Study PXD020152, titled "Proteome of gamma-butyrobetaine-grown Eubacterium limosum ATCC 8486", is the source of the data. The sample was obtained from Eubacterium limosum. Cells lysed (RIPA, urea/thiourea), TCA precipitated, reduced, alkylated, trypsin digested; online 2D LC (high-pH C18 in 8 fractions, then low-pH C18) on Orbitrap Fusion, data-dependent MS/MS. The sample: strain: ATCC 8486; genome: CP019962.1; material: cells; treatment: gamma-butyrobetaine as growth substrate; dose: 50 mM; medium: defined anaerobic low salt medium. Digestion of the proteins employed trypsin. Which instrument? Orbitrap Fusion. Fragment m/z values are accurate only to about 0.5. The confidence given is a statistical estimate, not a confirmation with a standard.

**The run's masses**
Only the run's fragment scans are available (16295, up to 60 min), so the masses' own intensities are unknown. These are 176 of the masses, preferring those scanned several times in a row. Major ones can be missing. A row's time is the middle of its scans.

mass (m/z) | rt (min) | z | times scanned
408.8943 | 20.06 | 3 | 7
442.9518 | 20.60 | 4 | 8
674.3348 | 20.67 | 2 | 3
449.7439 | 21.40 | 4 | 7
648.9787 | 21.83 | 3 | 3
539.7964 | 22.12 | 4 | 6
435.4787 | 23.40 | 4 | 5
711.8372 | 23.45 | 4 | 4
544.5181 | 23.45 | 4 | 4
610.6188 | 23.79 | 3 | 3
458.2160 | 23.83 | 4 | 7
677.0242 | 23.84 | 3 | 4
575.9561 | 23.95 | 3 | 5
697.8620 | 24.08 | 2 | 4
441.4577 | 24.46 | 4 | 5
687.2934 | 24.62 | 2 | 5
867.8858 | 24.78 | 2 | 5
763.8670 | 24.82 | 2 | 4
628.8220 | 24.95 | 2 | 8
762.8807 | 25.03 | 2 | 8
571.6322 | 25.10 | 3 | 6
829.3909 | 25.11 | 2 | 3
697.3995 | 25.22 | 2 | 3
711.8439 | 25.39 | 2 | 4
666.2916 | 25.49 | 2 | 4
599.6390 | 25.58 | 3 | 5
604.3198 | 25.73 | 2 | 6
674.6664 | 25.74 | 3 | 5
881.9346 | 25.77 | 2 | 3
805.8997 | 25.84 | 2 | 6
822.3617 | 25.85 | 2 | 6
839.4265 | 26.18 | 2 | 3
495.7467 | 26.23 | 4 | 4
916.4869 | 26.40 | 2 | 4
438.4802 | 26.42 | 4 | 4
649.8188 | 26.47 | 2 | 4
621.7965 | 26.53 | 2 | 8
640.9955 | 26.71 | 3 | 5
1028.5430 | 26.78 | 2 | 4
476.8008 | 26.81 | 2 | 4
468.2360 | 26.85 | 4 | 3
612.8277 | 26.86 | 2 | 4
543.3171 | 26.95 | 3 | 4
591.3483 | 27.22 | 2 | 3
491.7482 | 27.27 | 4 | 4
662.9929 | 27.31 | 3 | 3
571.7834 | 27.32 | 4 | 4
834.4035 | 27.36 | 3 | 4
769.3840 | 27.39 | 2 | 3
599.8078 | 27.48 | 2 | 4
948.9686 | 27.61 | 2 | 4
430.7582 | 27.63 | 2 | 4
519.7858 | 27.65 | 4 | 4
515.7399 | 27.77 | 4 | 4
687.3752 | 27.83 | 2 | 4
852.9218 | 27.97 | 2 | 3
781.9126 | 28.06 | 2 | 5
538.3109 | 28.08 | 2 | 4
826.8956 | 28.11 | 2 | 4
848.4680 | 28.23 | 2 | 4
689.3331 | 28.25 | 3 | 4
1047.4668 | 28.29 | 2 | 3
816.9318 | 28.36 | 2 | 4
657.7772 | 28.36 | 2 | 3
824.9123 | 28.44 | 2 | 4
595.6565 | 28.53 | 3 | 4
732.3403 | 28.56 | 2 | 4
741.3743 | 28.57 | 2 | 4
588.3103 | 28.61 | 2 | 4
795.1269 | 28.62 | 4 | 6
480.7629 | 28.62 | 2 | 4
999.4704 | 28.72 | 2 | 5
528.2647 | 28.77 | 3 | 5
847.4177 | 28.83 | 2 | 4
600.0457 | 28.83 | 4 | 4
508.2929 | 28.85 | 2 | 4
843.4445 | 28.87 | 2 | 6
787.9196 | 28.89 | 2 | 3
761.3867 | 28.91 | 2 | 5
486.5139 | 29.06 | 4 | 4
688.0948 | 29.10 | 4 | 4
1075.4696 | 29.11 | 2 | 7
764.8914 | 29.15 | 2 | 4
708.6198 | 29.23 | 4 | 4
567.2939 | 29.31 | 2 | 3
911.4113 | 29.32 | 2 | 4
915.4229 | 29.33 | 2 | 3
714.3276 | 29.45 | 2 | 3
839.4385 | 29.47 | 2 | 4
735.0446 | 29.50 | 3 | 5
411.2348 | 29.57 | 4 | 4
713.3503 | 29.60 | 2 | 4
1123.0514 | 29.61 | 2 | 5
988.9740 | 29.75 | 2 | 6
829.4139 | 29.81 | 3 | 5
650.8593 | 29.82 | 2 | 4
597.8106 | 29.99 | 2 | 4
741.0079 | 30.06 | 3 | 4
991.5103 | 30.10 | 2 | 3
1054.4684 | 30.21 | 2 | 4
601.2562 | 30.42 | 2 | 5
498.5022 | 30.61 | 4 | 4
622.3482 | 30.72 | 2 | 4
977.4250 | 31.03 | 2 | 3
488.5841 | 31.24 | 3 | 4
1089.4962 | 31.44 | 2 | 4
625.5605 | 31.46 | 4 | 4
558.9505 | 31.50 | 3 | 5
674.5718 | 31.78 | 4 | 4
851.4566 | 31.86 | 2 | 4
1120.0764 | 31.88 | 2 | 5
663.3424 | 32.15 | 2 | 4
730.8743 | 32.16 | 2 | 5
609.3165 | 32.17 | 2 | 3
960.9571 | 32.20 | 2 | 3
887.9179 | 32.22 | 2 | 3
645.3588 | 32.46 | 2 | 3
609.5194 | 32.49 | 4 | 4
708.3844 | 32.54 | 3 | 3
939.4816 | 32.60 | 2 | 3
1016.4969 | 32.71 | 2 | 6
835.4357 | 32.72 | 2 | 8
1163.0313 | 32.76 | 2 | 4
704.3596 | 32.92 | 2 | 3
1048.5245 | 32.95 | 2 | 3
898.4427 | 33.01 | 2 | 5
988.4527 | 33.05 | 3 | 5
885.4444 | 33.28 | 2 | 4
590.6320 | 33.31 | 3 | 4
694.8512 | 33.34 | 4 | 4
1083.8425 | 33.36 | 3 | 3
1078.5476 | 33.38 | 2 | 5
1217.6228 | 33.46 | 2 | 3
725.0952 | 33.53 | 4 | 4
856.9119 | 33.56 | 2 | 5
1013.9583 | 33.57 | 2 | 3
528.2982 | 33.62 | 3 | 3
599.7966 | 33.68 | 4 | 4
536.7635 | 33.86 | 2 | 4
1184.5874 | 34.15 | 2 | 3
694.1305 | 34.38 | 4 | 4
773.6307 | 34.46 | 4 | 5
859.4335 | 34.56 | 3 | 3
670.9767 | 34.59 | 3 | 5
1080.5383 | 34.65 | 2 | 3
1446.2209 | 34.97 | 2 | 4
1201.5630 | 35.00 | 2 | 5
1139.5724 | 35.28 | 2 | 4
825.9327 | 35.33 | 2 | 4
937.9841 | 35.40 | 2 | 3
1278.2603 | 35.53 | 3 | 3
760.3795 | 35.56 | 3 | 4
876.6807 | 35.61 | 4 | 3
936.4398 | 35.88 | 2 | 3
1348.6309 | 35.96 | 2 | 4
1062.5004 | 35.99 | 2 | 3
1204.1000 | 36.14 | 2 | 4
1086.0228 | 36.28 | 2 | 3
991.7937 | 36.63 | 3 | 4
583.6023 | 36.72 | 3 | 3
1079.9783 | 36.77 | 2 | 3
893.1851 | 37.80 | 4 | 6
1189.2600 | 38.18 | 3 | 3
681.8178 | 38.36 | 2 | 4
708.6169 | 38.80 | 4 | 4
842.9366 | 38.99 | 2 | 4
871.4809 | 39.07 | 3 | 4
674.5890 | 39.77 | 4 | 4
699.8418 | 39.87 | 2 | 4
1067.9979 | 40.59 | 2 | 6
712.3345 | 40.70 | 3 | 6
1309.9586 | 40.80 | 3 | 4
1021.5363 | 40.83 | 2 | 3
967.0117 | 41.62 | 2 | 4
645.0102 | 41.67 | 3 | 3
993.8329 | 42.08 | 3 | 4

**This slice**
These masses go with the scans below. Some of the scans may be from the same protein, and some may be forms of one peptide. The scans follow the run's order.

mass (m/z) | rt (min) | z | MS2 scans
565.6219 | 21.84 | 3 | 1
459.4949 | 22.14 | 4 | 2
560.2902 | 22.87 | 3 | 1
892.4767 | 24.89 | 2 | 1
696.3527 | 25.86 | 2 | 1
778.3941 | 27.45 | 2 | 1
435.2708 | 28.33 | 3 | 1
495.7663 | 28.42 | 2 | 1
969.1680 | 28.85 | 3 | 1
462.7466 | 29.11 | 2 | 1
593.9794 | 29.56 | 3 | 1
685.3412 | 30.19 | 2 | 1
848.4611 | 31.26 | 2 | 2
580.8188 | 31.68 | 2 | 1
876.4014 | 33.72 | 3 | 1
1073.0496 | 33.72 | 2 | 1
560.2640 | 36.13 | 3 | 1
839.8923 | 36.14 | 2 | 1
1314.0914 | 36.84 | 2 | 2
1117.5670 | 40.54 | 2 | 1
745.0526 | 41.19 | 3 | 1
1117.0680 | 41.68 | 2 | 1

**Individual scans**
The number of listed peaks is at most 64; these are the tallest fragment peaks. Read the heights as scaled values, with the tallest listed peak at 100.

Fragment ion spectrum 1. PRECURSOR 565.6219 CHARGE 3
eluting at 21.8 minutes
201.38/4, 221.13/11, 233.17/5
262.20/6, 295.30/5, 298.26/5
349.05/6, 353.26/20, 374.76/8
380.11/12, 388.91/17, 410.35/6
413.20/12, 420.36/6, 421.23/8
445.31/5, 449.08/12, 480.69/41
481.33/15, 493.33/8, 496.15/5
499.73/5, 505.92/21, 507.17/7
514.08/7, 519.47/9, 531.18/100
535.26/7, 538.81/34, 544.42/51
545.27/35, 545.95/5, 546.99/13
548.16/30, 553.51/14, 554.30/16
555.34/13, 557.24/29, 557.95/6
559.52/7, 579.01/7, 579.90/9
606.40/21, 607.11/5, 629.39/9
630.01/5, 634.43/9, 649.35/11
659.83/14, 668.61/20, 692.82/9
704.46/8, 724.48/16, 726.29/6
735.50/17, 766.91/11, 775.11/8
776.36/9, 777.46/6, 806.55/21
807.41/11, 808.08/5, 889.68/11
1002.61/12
Ion assignments:
262.20: y2
420.36: y4
519.47: y5
606.40: y6
735.50: y7
806.55: y8
496.15: y10^2
531.18: y11^2
668.61: y13^2
634.43: b5
353.26: b6^2
776.36: b7
388.91: b7^2
889.68: b8
480.69: b9^2
579.90: b11-H2O^2
629.39: b12-H2O^2
233.17: a2
807.41: y8 iso1
What it could be: {"M(ox)LVHHAALAESVGTDK": "high, 98%"}

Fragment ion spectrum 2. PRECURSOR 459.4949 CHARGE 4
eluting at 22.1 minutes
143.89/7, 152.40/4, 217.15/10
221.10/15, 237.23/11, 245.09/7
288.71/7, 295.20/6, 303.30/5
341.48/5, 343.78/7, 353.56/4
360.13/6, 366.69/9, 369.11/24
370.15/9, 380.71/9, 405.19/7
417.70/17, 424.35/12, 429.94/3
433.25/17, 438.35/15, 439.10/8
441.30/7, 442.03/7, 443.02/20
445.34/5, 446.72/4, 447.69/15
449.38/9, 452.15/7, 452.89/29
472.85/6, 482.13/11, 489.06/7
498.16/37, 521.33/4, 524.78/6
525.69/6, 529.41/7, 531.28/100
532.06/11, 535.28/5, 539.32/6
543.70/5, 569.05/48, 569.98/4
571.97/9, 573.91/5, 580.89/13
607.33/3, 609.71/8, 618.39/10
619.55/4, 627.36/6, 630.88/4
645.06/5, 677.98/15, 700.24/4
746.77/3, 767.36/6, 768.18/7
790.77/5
Ion assignments:
303.30: y2
482.13: y9^2
573.91: y11^2
677.98: y13^2
498.16: y14^3
531.28: y15^3
569.05: y16^3
245.09: b2
618.39: b5
380.71: b7^2
580.89: b11^2
571.97: b11-H2O^2
217.15: a2
619.55: b5 iso1
What it could be: {"MLVHHAALAESVGTDKR": "high, 99%"}

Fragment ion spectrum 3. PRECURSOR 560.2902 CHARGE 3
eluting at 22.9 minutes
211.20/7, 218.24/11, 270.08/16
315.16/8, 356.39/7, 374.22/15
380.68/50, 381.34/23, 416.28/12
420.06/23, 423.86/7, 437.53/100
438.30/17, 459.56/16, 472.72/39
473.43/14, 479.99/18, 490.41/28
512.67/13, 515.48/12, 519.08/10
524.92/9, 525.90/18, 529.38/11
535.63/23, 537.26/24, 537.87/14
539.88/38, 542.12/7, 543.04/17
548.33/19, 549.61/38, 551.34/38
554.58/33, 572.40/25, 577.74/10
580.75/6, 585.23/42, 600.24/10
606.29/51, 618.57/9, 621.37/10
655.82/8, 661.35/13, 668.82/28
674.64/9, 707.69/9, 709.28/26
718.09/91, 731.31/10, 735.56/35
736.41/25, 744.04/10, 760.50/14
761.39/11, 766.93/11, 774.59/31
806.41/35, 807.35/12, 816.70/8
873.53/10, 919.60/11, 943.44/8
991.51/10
Relative to scan 1, the neutral mass is about 16.00 Da lighter. The peaks in common include scan 1's y4, y6, y7, y8 and y13^2. Moved by the same mass, divided by the ion's charge: that scan's b7 to 760.50, b7^2 to 380.68, b8 to 873.53, b9^2 to 472.72.
Ion assignments:
420.06: y4
606.29: y6
735.56: y7
806.41: y8
919.60: y9
668.82: y13^2
718.09: y14^2
774.59: y15^2
760.50: b7
380.68: b7^2
873.53: b8
437.53: b8^2
472.72: b9^2
537.26: b10^2
580.75: b11^2
766.93: b15^2
621.37: b12-H2O^2
600.24: b5-H2O or y12^2
554.58: precursor-H2O^3
807.35: y8 iso1
What it could be: {"MLVHHAALAESVGTDK": "high, 99%"}

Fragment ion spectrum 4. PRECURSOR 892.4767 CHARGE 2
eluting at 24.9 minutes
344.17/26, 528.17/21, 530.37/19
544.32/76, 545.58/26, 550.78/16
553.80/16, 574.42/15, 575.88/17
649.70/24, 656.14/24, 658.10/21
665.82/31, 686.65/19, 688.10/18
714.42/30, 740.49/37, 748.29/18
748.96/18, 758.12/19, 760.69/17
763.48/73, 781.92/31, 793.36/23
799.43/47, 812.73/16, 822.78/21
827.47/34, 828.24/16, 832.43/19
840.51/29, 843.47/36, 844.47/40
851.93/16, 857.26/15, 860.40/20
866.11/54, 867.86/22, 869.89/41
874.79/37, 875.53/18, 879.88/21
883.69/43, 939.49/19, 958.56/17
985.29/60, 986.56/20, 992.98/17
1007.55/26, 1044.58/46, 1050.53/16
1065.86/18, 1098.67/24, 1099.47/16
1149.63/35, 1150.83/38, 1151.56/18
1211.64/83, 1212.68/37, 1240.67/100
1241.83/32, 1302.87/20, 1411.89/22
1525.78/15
Ion assignments:
544.32: y5
740.49: y7
827.47: y8
1098.67: y11
1211.64: y12
656.14: y13^2
1411.89: y14
799.43: b7
1044.58: b10
1240.67: b12
939.49: b9-H2O
883.69: precursor-H2O^2
1099.47: y11 iso1
1212.68: y12 iso1
1241.83: b12 iso1
What it could be: {"KEDTVIISASPVPGNEK": "high, 99%"}

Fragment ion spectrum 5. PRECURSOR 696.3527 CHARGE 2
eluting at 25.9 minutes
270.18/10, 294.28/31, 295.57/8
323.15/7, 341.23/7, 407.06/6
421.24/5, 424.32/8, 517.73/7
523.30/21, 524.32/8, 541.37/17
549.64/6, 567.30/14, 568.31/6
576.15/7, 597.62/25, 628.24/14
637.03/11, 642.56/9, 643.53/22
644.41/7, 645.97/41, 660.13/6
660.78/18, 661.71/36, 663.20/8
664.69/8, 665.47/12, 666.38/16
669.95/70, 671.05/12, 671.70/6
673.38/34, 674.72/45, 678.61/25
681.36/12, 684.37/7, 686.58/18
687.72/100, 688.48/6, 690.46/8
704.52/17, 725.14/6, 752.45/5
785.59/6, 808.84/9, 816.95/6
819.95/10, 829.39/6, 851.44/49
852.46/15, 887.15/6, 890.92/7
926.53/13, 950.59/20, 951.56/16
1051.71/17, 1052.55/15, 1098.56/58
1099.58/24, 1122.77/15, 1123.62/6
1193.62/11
Ion assignments:
294.28: y2
567.30: y5
704.52: y6
851.44: y7
950.59: y8
1051.71: y9
1122.77: y10
1193.62: y11
597.62: y11^2
645.97: y12^2
270.18: b3
341.23: b4
541.37: b6
926.53: b9
1098.56: b11
323.15: b4-H2O
424.32: b5-H2O
523.30: b6-H2O
687.72: precursor-H2O^2
524.32: b6-H2O iso1
568.31: y5 iso1
852.46: y7 iso1
1099.58: b11 iso1
1123.62: y10 iso1
What it could be: {"TPAATVFHTGDFK": "high, 99%"}

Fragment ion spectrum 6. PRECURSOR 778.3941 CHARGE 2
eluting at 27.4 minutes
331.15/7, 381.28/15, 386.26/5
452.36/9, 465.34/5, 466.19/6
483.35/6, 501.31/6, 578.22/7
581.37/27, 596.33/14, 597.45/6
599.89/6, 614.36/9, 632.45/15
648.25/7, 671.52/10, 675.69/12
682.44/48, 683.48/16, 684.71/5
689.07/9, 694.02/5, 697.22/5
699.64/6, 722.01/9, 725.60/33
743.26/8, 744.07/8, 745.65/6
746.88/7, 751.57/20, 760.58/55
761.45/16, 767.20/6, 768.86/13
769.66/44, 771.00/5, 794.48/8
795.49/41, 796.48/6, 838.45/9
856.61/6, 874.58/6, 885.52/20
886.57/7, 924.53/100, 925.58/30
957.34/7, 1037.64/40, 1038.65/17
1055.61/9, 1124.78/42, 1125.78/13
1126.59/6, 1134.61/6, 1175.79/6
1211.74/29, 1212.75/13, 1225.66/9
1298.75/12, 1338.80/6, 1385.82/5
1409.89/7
Ion assignments:
381.28: y3
452.36: y4
581.37: y5
682.44: y6
795.49: y7
924.53: y8
1037.64: y9
1124.78: y10
1211.74: y11
1298.75: y12
1385.82: y13
722.01: y14^2
632.45: b7
761.45: b8
874.58: b9
1175.79: b12
1338.80: b13
1409.89: b14
501.31: b6-H2O
614.36: b7-H2O
856.61: b9-H2O
769.66: precursor-H2O^2
683.48: y6 iso1
796.48: y7 iso1
925.58: y8 iso1
1038.65: y9 iso1
1125.78: y10 iso1
1212.75: y11 iso1
What it could be: {"IGSSSSIEITEAYAK": "high, 99%"}

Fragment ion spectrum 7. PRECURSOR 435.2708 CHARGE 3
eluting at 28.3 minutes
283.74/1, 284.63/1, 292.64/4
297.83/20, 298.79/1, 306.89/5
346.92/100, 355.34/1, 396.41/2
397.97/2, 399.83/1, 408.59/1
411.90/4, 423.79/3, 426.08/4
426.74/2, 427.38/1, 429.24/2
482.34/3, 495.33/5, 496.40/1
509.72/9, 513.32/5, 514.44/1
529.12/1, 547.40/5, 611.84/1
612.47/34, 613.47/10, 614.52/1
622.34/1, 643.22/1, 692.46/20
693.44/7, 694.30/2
Ion assignments:
482.34: y4
692.46: y6
346.92: y6^2
513.32: b5
612.47: b6
306.89: b6^2
411.90: b8^2
297.83: b6-H2O^2
514.44: b5 iso1
613.47: b6 iso1
693.44: y6 iso1
What it could be: {"KLGITVPIYATK": "high, 99%"}

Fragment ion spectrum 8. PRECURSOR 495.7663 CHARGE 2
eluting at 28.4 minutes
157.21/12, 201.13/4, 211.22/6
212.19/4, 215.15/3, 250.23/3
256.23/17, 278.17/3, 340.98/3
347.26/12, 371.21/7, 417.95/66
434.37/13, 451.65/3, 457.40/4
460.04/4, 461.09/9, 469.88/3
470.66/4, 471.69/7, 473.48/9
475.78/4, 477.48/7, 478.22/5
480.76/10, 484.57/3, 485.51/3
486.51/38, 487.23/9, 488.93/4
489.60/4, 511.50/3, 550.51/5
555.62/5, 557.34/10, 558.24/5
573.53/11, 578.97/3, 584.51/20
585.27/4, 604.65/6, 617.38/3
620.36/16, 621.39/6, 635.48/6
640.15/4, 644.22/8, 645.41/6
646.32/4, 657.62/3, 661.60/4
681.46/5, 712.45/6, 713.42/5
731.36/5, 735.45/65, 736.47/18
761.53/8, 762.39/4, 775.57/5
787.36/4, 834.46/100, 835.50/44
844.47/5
Ion assignments:
347.26: y3
434.37: y4
620.36: y5
735.45: y6
834.46: y7
417.95: y7^2
157.21: b2
256.23: b3
371.21: b4
557.34: b5
731.36: b7
844.47: b8
486.51: precursor-H2O^2
558.24: b5 iso1
621.39: y5 iso1
736.47: y6 iso1
835.50: y7 iso1
What it could be: {"GVVDWSSIK": "high, 99%"}

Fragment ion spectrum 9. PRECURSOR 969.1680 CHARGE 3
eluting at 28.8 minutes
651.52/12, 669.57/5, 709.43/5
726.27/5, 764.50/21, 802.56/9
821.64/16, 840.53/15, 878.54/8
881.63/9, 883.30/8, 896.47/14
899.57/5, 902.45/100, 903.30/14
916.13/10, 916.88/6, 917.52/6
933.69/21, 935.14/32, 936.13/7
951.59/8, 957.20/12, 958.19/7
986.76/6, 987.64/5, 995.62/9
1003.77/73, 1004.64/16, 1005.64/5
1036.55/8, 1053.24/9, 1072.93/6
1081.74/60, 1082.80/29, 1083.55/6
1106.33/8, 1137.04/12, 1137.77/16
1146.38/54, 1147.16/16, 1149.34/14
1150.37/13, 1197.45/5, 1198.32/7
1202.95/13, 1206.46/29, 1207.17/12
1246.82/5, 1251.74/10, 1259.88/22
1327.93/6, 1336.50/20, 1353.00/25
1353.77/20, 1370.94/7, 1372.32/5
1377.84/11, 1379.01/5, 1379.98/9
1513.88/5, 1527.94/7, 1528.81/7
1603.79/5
Ion assignments: none made
What it could be: unknown

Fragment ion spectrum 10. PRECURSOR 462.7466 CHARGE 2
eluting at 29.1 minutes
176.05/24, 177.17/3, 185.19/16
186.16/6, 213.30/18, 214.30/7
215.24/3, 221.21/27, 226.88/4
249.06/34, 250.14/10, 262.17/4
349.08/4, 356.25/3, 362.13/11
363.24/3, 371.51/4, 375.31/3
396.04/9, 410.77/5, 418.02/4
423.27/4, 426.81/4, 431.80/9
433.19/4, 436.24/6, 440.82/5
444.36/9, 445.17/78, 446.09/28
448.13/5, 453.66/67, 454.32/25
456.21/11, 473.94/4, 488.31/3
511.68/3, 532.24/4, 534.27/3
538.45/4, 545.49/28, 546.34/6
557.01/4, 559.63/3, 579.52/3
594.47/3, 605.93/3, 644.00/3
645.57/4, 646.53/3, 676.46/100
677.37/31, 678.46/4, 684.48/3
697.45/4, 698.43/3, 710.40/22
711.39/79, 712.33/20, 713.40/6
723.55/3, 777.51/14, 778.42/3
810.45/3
Ion assignments:
262.17: y2
375.31: y3
488.31: y4
545.49: y5
676.46: y6
777.51: y7
249.06: b2
362.13: b3-H2O
532.24: b5-H2O
645.57: b6-H2O
221.21: a2
453.66: precursor-H2O^2
363.24: b3-H2O iso1
546.34: y5 iso1
677.37: y6 iso1
What it could be: {"FTMGLIDK": "high, 99%"}

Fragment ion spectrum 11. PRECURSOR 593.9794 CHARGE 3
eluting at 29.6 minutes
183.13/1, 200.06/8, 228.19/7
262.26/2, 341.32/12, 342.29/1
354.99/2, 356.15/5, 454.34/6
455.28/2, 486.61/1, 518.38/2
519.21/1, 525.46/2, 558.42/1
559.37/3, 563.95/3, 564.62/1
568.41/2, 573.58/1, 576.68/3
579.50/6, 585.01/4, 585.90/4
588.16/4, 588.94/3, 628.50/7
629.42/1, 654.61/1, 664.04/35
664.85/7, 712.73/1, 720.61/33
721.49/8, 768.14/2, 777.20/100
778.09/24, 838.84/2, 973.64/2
Ion assignments:
664.04: y12^2
720.61: y13^2
777.20: y14^2
228.19: b2
341.32: b3
454.34: b4
525.46: b5
200.06: a2
588.16: precursor-H2O^3
455.28: b4 iso1
What it could be: {"NILIAEN(deam)GSVLEVDHR": "medium, 80%", "none of these": "very low, 20%"}

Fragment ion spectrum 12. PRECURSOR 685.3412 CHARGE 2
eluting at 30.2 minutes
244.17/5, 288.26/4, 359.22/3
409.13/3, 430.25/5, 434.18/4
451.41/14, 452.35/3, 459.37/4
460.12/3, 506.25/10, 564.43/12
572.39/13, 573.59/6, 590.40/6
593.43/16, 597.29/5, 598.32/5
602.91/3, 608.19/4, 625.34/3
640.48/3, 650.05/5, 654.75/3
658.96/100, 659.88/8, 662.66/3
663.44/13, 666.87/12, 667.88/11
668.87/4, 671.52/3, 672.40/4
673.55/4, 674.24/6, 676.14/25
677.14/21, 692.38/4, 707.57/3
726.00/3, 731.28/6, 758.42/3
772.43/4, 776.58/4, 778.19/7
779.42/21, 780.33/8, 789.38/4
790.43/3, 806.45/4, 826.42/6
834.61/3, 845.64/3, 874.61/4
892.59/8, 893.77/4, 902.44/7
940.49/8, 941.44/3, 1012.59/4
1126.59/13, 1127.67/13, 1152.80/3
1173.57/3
Ion assignments:
288.26: y2
451.41: y3
564.43: y4
663.44: y5
826.42: y6
940.49: y7
1126.59: y9
244.17: b2
430.25: b4
806.45: b7
434.18: y3-NH3
789.38: b7-NH3
902.44: b8-NH3
676.14: precursor-H2O^2
452.35: y3 iso1
941.44: y7 iso1
What it could be: {"NEGENYVLYLR": "high, 99%"}

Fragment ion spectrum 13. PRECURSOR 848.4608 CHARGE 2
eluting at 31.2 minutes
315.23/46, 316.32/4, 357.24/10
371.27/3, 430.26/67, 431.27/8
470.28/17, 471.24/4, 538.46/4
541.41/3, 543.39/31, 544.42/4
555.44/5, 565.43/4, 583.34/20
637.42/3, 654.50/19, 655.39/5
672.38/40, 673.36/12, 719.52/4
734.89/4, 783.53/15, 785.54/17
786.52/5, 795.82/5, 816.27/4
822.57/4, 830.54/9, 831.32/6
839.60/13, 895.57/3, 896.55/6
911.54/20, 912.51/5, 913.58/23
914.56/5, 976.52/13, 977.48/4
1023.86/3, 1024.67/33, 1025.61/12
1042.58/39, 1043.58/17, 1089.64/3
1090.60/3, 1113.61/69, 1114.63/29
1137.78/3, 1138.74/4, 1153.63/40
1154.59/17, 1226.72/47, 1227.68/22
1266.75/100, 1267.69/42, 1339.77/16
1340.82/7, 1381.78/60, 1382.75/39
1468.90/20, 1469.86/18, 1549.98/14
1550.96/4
Ion assignments:
315.23: y3
430.26: y4
543.39: y5
672.38: y6
785.54: y7
913.58: y8
1042.58: y9
1113.61: y10
1226.72: y11
1339.77: y12
1468.90: y13
734.89: y13^2
357.24: b3
470.28: b4
583.34: b5
654.50: b6
783.53: b7
911.54: b8
1024.67: b9
1153.63: b10
1266.75: b11
1381.78: b12
1549.98: b14
895.57: y8-H2O
896.55: y8-NH3
565.43: b5-H2O
637.42: b6-NH3
555.44: a5
839.60: precursor-H2O^2
431.27: y4 iso1
471.24: b4 iso1
544.42: y5 iso1
673.36: y6 iso1
786.52: y7 iso1
912.51: b8 iso1
914.56: y8 iso1
1043.58: y9 iso1
1114.63: y10 iso1
1154.59: b10 iso1
1227.68: y11 iso1
1267.69: b11 iso1
1340.82: y12 iso1
1382.75: b12 iso1
1469.86: y13 iso1
1550.96: b14 iso1
What it could be: {"VQEIIAEQLELDPAK": "high, 99%"}

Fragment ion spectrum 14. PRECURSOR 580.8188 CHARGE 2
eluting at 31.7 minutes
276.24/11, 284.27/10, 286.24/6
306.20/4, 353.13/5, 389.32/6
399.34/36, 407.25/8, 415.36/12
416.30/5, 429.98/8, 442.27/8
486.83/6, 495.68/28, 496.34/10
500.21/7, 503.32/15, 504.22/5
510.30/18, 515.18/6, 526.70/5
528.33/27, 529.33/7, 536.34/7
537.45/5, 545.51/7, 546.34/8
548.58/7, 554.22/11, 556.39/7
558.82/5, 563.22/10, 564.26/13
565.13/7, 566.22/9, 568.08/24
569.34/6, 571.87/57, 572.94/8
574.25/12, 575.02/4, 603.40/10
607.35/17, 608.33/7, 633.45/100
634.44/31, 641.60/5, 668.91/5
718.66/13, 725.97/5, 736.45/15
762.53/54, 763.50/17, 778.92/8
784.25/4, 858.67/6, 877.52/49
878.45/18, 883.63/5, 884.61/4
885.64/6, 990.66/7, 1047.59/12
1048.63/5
Ion assignments:
276.24: y2
389.32: y3
536.34: y4
633.45: y5
762.53: y6
877.52: y7
990.66: y8
1047.59: y9
284.27: b3
399.34: b4
528.33: b5
885.64: b8
510.30: b5-H2O
607.35: b6-H2O
571.87: precursor-H2O^2
529.33: b5 iso1
608.33: b6-H2O iso1
634.44: y5 iso1
763.50: y6 iso1
878.45: y7 iso1
1048.63: y9 iso1
What it could be: {"LGLDEPFLTR": "high, 99%"}

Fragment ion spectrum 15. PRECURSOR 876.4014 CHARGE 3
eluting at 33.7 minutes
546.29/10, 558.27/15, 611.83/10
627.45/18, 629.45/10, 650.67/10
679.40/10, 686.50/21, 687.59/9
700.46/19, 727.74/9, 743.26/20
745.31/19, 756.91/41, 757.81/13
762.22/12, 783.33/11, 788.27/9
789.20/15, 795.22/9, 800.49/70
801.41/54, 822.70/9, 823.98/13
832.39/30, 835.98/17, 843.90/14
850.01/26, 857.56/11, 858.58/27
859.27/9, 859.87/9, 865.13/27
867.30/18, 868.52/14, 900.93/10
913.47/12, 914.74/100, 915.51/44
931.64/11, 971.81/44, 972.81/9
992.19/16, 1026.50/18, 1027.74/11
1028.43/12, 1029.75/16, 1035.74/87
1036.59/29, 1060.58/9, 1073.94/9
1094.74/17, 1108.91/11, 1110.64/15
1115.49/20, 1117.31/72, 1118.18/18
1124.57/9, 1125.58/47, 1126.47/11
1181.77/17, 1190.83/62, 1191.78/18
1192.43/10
Ion assignments:
558.27: y4
686.50: y5
800.49: y6
913.47: y7
1028.43: y8
1115.49: y9
700.46: b12^2
756.91: b13^2
914.74: b16^2
971.81: b17^2
1035.74: b18^2
1117.31: b19^2
1190.83: b20^2
687.59: y5 iso1
What it could be: {"HEVLVSDFNKDDLSDINQYFND": "fairly high, 90%"}

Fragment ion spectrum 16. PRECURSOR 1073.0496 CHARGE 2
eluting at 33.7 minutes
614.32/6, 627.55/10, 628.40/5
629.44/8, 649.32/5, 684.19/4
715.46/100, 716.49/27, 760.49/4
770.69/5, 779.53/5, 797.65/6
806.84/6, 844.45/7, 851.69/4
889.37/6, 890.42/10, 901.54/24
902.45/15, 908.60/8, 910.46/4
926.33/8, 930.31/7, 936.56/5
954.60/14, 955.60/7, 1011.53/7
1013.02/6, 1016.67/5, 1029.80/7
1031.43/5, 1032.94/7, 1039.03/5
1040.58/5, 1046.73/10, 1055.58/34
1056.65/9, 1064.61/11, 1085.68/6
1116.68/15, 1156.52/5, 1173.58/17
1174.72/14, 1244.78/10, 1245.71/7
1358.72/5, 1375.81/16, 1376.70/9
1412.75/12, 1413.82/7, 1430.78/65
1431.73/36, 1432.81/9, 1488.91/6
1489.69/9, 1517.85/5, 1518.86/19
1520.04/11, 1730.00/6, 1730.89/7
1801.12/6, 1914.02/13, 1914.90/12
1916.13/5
Ion assignments:
715.46: y7
844.45: y8
901.54: y9
1173.58: y12
1375.81: y14
1488.91: y15
1244.78: b12
1430.78: b14
1730.00: b17
1914.02: b19
1358.72: y14-NH3
954.60: b9-H2O
1412.75: b14-H2O
629.44: a6
1116.68: b11 or y11
716.49: y7 iso1
902.45: y9 iso1
1174.72: y12 iso1
1245.71: b12 iso1
1376.70: y14 iso1
1431.73: b14 iso1
1730.89: b17 iso1
1914.90: b19 iso1
What it could be: {"DSELVIITTGSQGEPMAALGR": "high, 99%"}

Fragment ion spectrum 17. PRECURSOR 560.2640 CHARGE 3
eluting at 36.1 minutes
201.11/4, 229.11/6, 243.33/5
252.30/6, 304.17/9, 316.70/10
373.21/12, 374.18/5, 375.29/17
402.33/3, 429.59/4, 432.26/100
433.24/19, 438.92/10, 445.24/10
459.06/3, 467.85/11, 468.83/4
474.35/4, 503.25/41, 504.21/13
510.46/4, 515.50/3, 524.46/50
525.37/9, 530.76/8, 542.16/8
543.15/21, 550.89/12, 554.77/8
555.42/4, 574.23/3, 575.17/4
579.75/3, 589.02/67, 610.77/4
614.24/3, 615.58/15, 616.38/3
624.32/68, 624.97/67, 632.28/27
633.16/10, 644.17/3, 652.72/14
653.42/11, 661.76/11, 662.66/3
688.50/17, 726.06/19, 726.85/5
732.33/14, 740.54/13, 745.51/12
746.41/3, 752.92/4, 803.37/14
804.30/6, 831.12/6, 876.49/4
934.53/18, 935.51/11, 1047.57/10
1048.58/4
Ion assignments:
304.17: y2
375.29: y3
432.26: y4
503.25: y5
252.30: y5^2
632.28: y6
316.70: y6^2
745.51: y7
373.21: y7^2
876.49: y8
438.92: y8^2
474.35: y9^2
530.76: y10^2
610.77: y11^2
661.76: y12^2
726.06: y13^2
229.11: b2
732.33: b6
803.37: b7
402.33: b7^2
934.53: b8
467.85: b8^2
1047.57: b9
524.46: b9^2
589.02: b10^2
624.32: b11^2
688.50: b13^2
752.92: b14^2
614.24: y6-H2O
579.75: b10-H2O^2
615.58: b11-H2O^2
201.11: a2
433.24: y4 iso1
504.21: y5 iso1
633.16: y6 iso1
746.41: y7 iso1
804.30: b7 iso1
935.51: b8 iso1
1048.58: b9 iso1
What it could be: {"DLETC(cam)LAMIEAGAER": "high, 99%"}

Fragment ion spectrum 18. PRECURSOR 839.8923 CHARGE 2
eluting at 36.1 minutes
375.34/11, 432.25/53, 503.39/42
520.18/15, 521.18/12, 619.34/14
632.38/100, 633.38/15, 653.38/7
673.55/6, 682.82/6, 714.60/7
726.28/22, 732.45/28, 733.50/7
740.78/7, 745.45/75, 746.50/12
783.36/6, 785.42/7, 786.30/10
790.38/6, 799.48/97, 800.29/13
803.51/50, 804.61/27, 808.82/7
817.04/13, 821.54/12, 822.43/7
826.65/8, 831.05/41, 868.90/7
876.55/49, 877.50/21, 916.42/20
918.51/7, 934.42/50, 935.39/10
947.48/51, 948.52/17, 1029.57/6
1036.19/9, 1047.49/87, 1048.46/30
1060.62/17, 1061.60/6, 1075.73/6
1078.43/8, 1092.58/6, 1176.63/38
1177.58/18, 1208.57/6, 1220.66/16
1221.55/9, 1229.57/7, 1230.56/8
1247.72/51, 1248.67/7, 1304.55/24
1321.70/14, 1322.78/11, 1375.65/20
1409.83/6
Same neutral mass as scan 17, at another charge and at about the same time. The peaks in common include scan 17's b8, b9, y3, y4, y5, y6, y7 and y8.
Ion assignments:
375.34: y3
432.25: y4
503.39: y5
632.38: y6
745.45: y7
876.55: y8
947.48: y9
1060.62: y10
1220.66: y11
1321.70: y12
619.34: b5
732.45: b6
803.51: b7
934.42: b8
1047.49: b9
1176.63: b10
1247.72: b11
1375.65: b13
785.42: b7-H2O
916.42: b8-H2O
1029.57: b9-H2O
1229.57: b11-H2O
831.05: precursor-H2O^2
633.38: y6 iso1
733.50: b6 iso1
746.50: y7 iso1
804.61: b7 iso1
877.50: y8 iso1
935.39: b8 iso1
948.52: y9 iso1
1048.46: b9 iso1
1061.60: y10 iso1
1177.58: b10 iso1
1221.55: y11 iso1
1248.67: b11 iso1
1322.78: y12 iso1
What it could be: {"DLETC(cam)LAMIEAGAER": "high, 99%"}

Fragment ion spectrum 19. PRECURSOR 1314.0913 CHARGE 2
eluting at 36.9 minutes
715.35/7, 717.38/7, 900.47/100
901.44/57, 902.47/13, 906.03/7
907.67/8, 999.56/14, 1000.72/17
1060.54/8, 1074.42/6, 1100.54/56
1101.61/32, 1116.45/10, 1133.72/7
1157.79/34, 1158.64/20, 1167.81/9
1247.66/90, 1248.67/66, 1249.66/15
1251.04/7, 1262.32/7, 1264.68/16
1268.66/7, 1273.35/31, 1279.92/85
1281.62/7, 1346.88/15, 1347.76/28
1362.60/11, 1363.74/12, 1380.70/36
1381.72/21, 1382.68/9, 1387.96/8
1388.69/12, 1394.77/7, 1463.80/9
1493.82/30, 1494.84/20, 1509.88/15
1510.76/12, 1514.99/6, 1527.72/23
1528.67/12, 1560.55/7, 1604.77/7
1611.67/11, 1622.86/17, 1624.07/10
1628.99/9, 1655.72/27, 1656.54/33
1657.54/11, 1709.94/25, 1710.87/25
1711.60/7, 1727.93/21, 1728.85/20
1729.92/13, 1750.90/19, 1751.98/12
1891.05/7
Ion assignments:
900.47: y7
999.56: y8
1100.54: y9
1247.66: y10
1493.82: y12
1622.86: y13
1750.90: y15
1157.79: y19^2
717.38: b6
1281.62: b11
1380.70: b12
1527.72: b13
1727.93: b15
1604.77: y13-H2O
1116.45: b10-H2O
1362.60: b12-H2O
1611.67: b14-NH3
901.44: y7 iso1
1101.61: y9 iso1
1248.67: y10 iso1
1381.72: b12 iso1
1494.84: y12 iso1
1528.67: b13 iso1
1728.85: b15 iso1
1751.98: y15 iso1
What it could be: {"TLVC(cam)QDC(cam)GAEFVFTVGEQEFYK": "fairly high, 90%"}

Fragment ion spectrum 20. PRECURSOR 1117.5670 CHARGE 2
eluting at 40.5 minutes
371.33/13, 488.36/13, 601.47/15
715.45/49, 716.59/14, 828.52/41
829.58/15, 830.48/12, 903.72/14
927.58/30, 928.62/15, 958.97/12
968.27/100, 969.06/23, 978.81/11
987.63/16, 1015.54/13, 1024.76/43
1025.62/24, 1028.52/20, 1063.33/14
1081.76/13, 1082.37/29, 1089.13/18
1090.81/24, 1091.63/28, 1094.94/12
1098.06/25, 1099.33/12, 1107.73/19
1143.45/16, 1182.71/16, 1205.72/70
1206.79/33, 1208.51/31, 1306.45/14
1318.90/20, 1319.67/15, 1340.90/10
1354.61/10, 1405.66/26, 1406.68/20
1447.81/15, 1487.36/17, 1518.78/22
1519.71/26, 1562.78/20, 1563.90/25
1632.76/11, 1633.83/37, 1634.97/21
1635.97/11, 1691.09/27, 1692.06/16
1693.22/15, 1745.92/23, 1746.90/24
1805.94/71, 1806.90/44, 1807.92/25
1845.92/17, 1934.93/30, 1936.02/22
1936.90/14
Ion assignments:
488.36: y4
601.47: y5
715.45: y6
828.52: y7
927.58: y8
1090.81: y9
1205.72: y10
1318.90: y11
1447.81: y12
1562.78: y13
1633.83: y14
1805.94: y16
903.72: y16^2
1934.93: y17
968.27: y17^2
1024.76: y18^2
1028.52: b10
1143.45: b11
1306.45: b12
1405.66: b13
1518.78: b14
1632.76: b15
1745.92: b16
371.33: y3-H2O
1015.54: y18-H2O^2
716.59: y6 iso1
829.58: y7 iso1
928.62: y8 iso1
1206.79: y10 iso1
1406.68: b13 iso1
1634.97: y14 iso1
1746.90: b16 iso1
1806.90: y16 iso1
1936.02: y17 iso1
What it could be: {"NAIEN(deam)GADEIDYVINIVELK picked at isotope +1": "fairly high, 90%"}

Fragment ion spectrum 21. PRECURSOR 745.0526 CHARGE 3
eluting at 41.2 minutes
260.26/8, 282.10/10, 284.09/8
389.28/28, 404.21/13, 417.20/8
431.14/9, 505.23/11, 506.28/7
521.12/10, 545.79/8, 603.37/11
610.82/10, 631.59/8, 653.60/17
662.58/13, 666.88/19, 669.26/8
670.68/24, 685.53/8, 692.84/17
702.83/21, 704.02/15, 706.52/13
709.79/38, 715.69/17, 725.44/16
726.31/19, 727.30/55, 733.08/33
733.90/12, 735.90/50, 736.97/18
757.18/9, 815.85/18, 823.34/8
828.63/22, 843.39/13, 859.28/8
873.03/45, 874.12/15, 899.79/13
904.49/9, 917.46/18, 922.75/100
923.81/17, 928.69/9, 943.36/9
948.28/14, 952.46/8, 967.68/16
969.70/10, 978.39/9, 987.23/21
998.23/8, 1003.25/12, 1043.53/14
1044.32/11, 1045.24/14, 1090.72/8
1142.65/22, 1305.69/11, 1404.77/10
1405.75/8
Ion assignments:
260.26: y2
389.28: y3
828.63: y7
1090.72: y9
603.37: y10^2
967.68: y17^2
1142.65: b11
1305.69: b12
653.60: b12^2
1404.77: b13
702.83: b13^2
873.03: b16^2
922.75: b17^2
987.23: b18^2
1043.53: b19^2
715.69: y6 or y12-H2O^2
1405.75: b13 iso1
What it could be: {"NAIENGADEIDYVINIVELK picked at isotope +1": "fairly high, 90%"}

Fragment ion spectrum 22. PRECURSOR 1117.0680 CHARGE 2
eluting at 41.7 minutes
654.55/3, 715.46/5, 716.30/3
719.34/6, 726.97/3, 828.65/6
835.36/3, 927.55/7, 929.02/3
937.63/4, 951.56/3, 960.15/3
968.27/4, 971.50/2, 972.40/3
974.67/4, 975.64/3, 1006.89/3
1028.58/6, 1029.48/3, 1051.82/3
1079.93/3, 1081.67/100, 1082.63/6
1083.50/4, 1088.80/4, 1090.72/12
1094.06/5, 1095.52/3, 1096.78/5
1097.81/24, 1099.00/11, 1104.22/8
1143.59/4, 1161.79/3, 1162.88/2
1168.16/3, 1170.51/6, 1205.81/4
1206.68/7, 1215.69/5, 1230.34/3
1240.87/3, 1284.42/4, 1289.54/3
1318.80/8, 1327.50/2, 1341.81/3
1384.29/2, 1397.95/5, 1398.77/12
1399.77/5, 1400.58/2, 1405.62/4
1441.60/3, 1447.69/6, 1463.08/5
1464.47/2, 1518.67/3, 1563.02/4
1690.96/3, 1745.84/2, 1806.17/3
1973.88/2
Ion assignments:
715.46: y6
828.65: y7
927.55: y8
1090.72: y9
1205.81: y10
1318.80: y11
1563.02: y13
1690.96: y15
1028.58: b10
1143.59: b11
1405.62: b13
1518.67: b14
1745.84: b16
1973.88: b18
1289.54: b12-NH3
716.30: y6 iso1
1029.48: b10 iso1
What it could be: {"NAIEN(deam)GADEIDYVINIVELK": "fairly high, 90%"}

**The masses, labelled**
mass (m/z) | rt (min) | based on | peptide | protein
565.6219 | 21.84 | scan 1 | M(ox)LVHHAALAESVGTDK | rnj
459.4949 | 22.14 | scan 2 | MLVHHAALAESVGTDKR | rnj
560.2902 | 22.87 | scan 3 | MLVHHAALAESVGTDK | rnj
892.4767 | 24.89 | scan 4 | KEDTVIISASPVPGNEK | rnj
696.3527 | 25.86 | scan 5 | TPAATVFHTGDFK | rnj
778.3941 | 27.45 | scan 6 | IGSSSSIEITEAYAK | deoC
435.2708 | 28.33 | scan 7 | KLGITVPIYATK | rnj
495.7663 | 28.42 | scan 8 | GVVDWSSIK | rnj
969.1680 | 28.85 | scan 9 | unknown | -
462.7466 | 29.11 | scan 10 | FTMGLIDK | rnj
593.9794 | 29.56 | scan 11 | NILIAEN(deam)GSVLEVDHR (uncertain) | rnj, if the peptide is right
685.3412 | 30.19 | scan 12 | NEGENYVLYLR | ABC transporter permease subunit (A0ABT5ULS7)
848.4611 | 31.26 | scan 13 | VQEIIAEQLELDPAK | acpP
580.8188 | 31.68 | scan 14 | LGLDEPFLTR | ABC transporter permease subunit (A0ABT5ULS7)
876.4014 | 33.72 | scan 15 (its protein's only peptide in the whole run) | HEVLVSDFNKDDLSDINQYFND | DUF3006 domain-containing protein (A0AAC9W4T8) (rests on one peptide)
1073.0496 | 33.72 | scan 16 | DSELVIITTGSQGEPMAALGR | rnj
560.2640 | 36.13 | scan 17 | DLETC(cam)LAMIEAGAER | deoC
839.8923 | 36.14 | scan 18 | DLETC(cam)LAMIEAGAER | deoC
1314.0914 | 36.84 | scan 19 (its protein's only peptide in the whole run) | TLVC(cam)QDC(cam)GAEFVFTVGEQEFYK | Cytochrome C551 (A0AAC9QWZ1) (rests on one peptide)
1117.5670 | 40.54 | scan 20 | NAIEN(deam)GADEIDYVINIVELK picked at isotope +1 | deoC
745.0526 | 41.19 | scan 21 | NAIENGADEIDYVINIVELK picked at isotope +1 | deoC
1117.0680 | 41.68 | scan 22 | NAIEN(deam)GADEIDYVINIVELK | deoC

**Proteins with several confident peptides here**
- Scans 1, 2, 3, 4, 5, 7, 8, 10 and 16: 8 peptides of Ribonuclease J (rnj, A0ABT5UKA3). These scans cover residues 114-133, 181-193, 318-338, 351-367, 423-439 and 545-553 of its 581 residues. Scan 11 may belong here too.
- Scans 6, 17, 18, 20, 21 and 22: 3 peptides of Deoxyribose-phosphate aldolase (deoC, A0ABT5UJQ9). These scans cover residues 85-104 and 195-224 of its 226 residues.
- Scans 12 and 14: 2 peptides of ABC transporter permease subunit (PTZ04_06370, A0ABT5ULS7). These scans cover residues 58-67 and 202-212 of its 309 residues.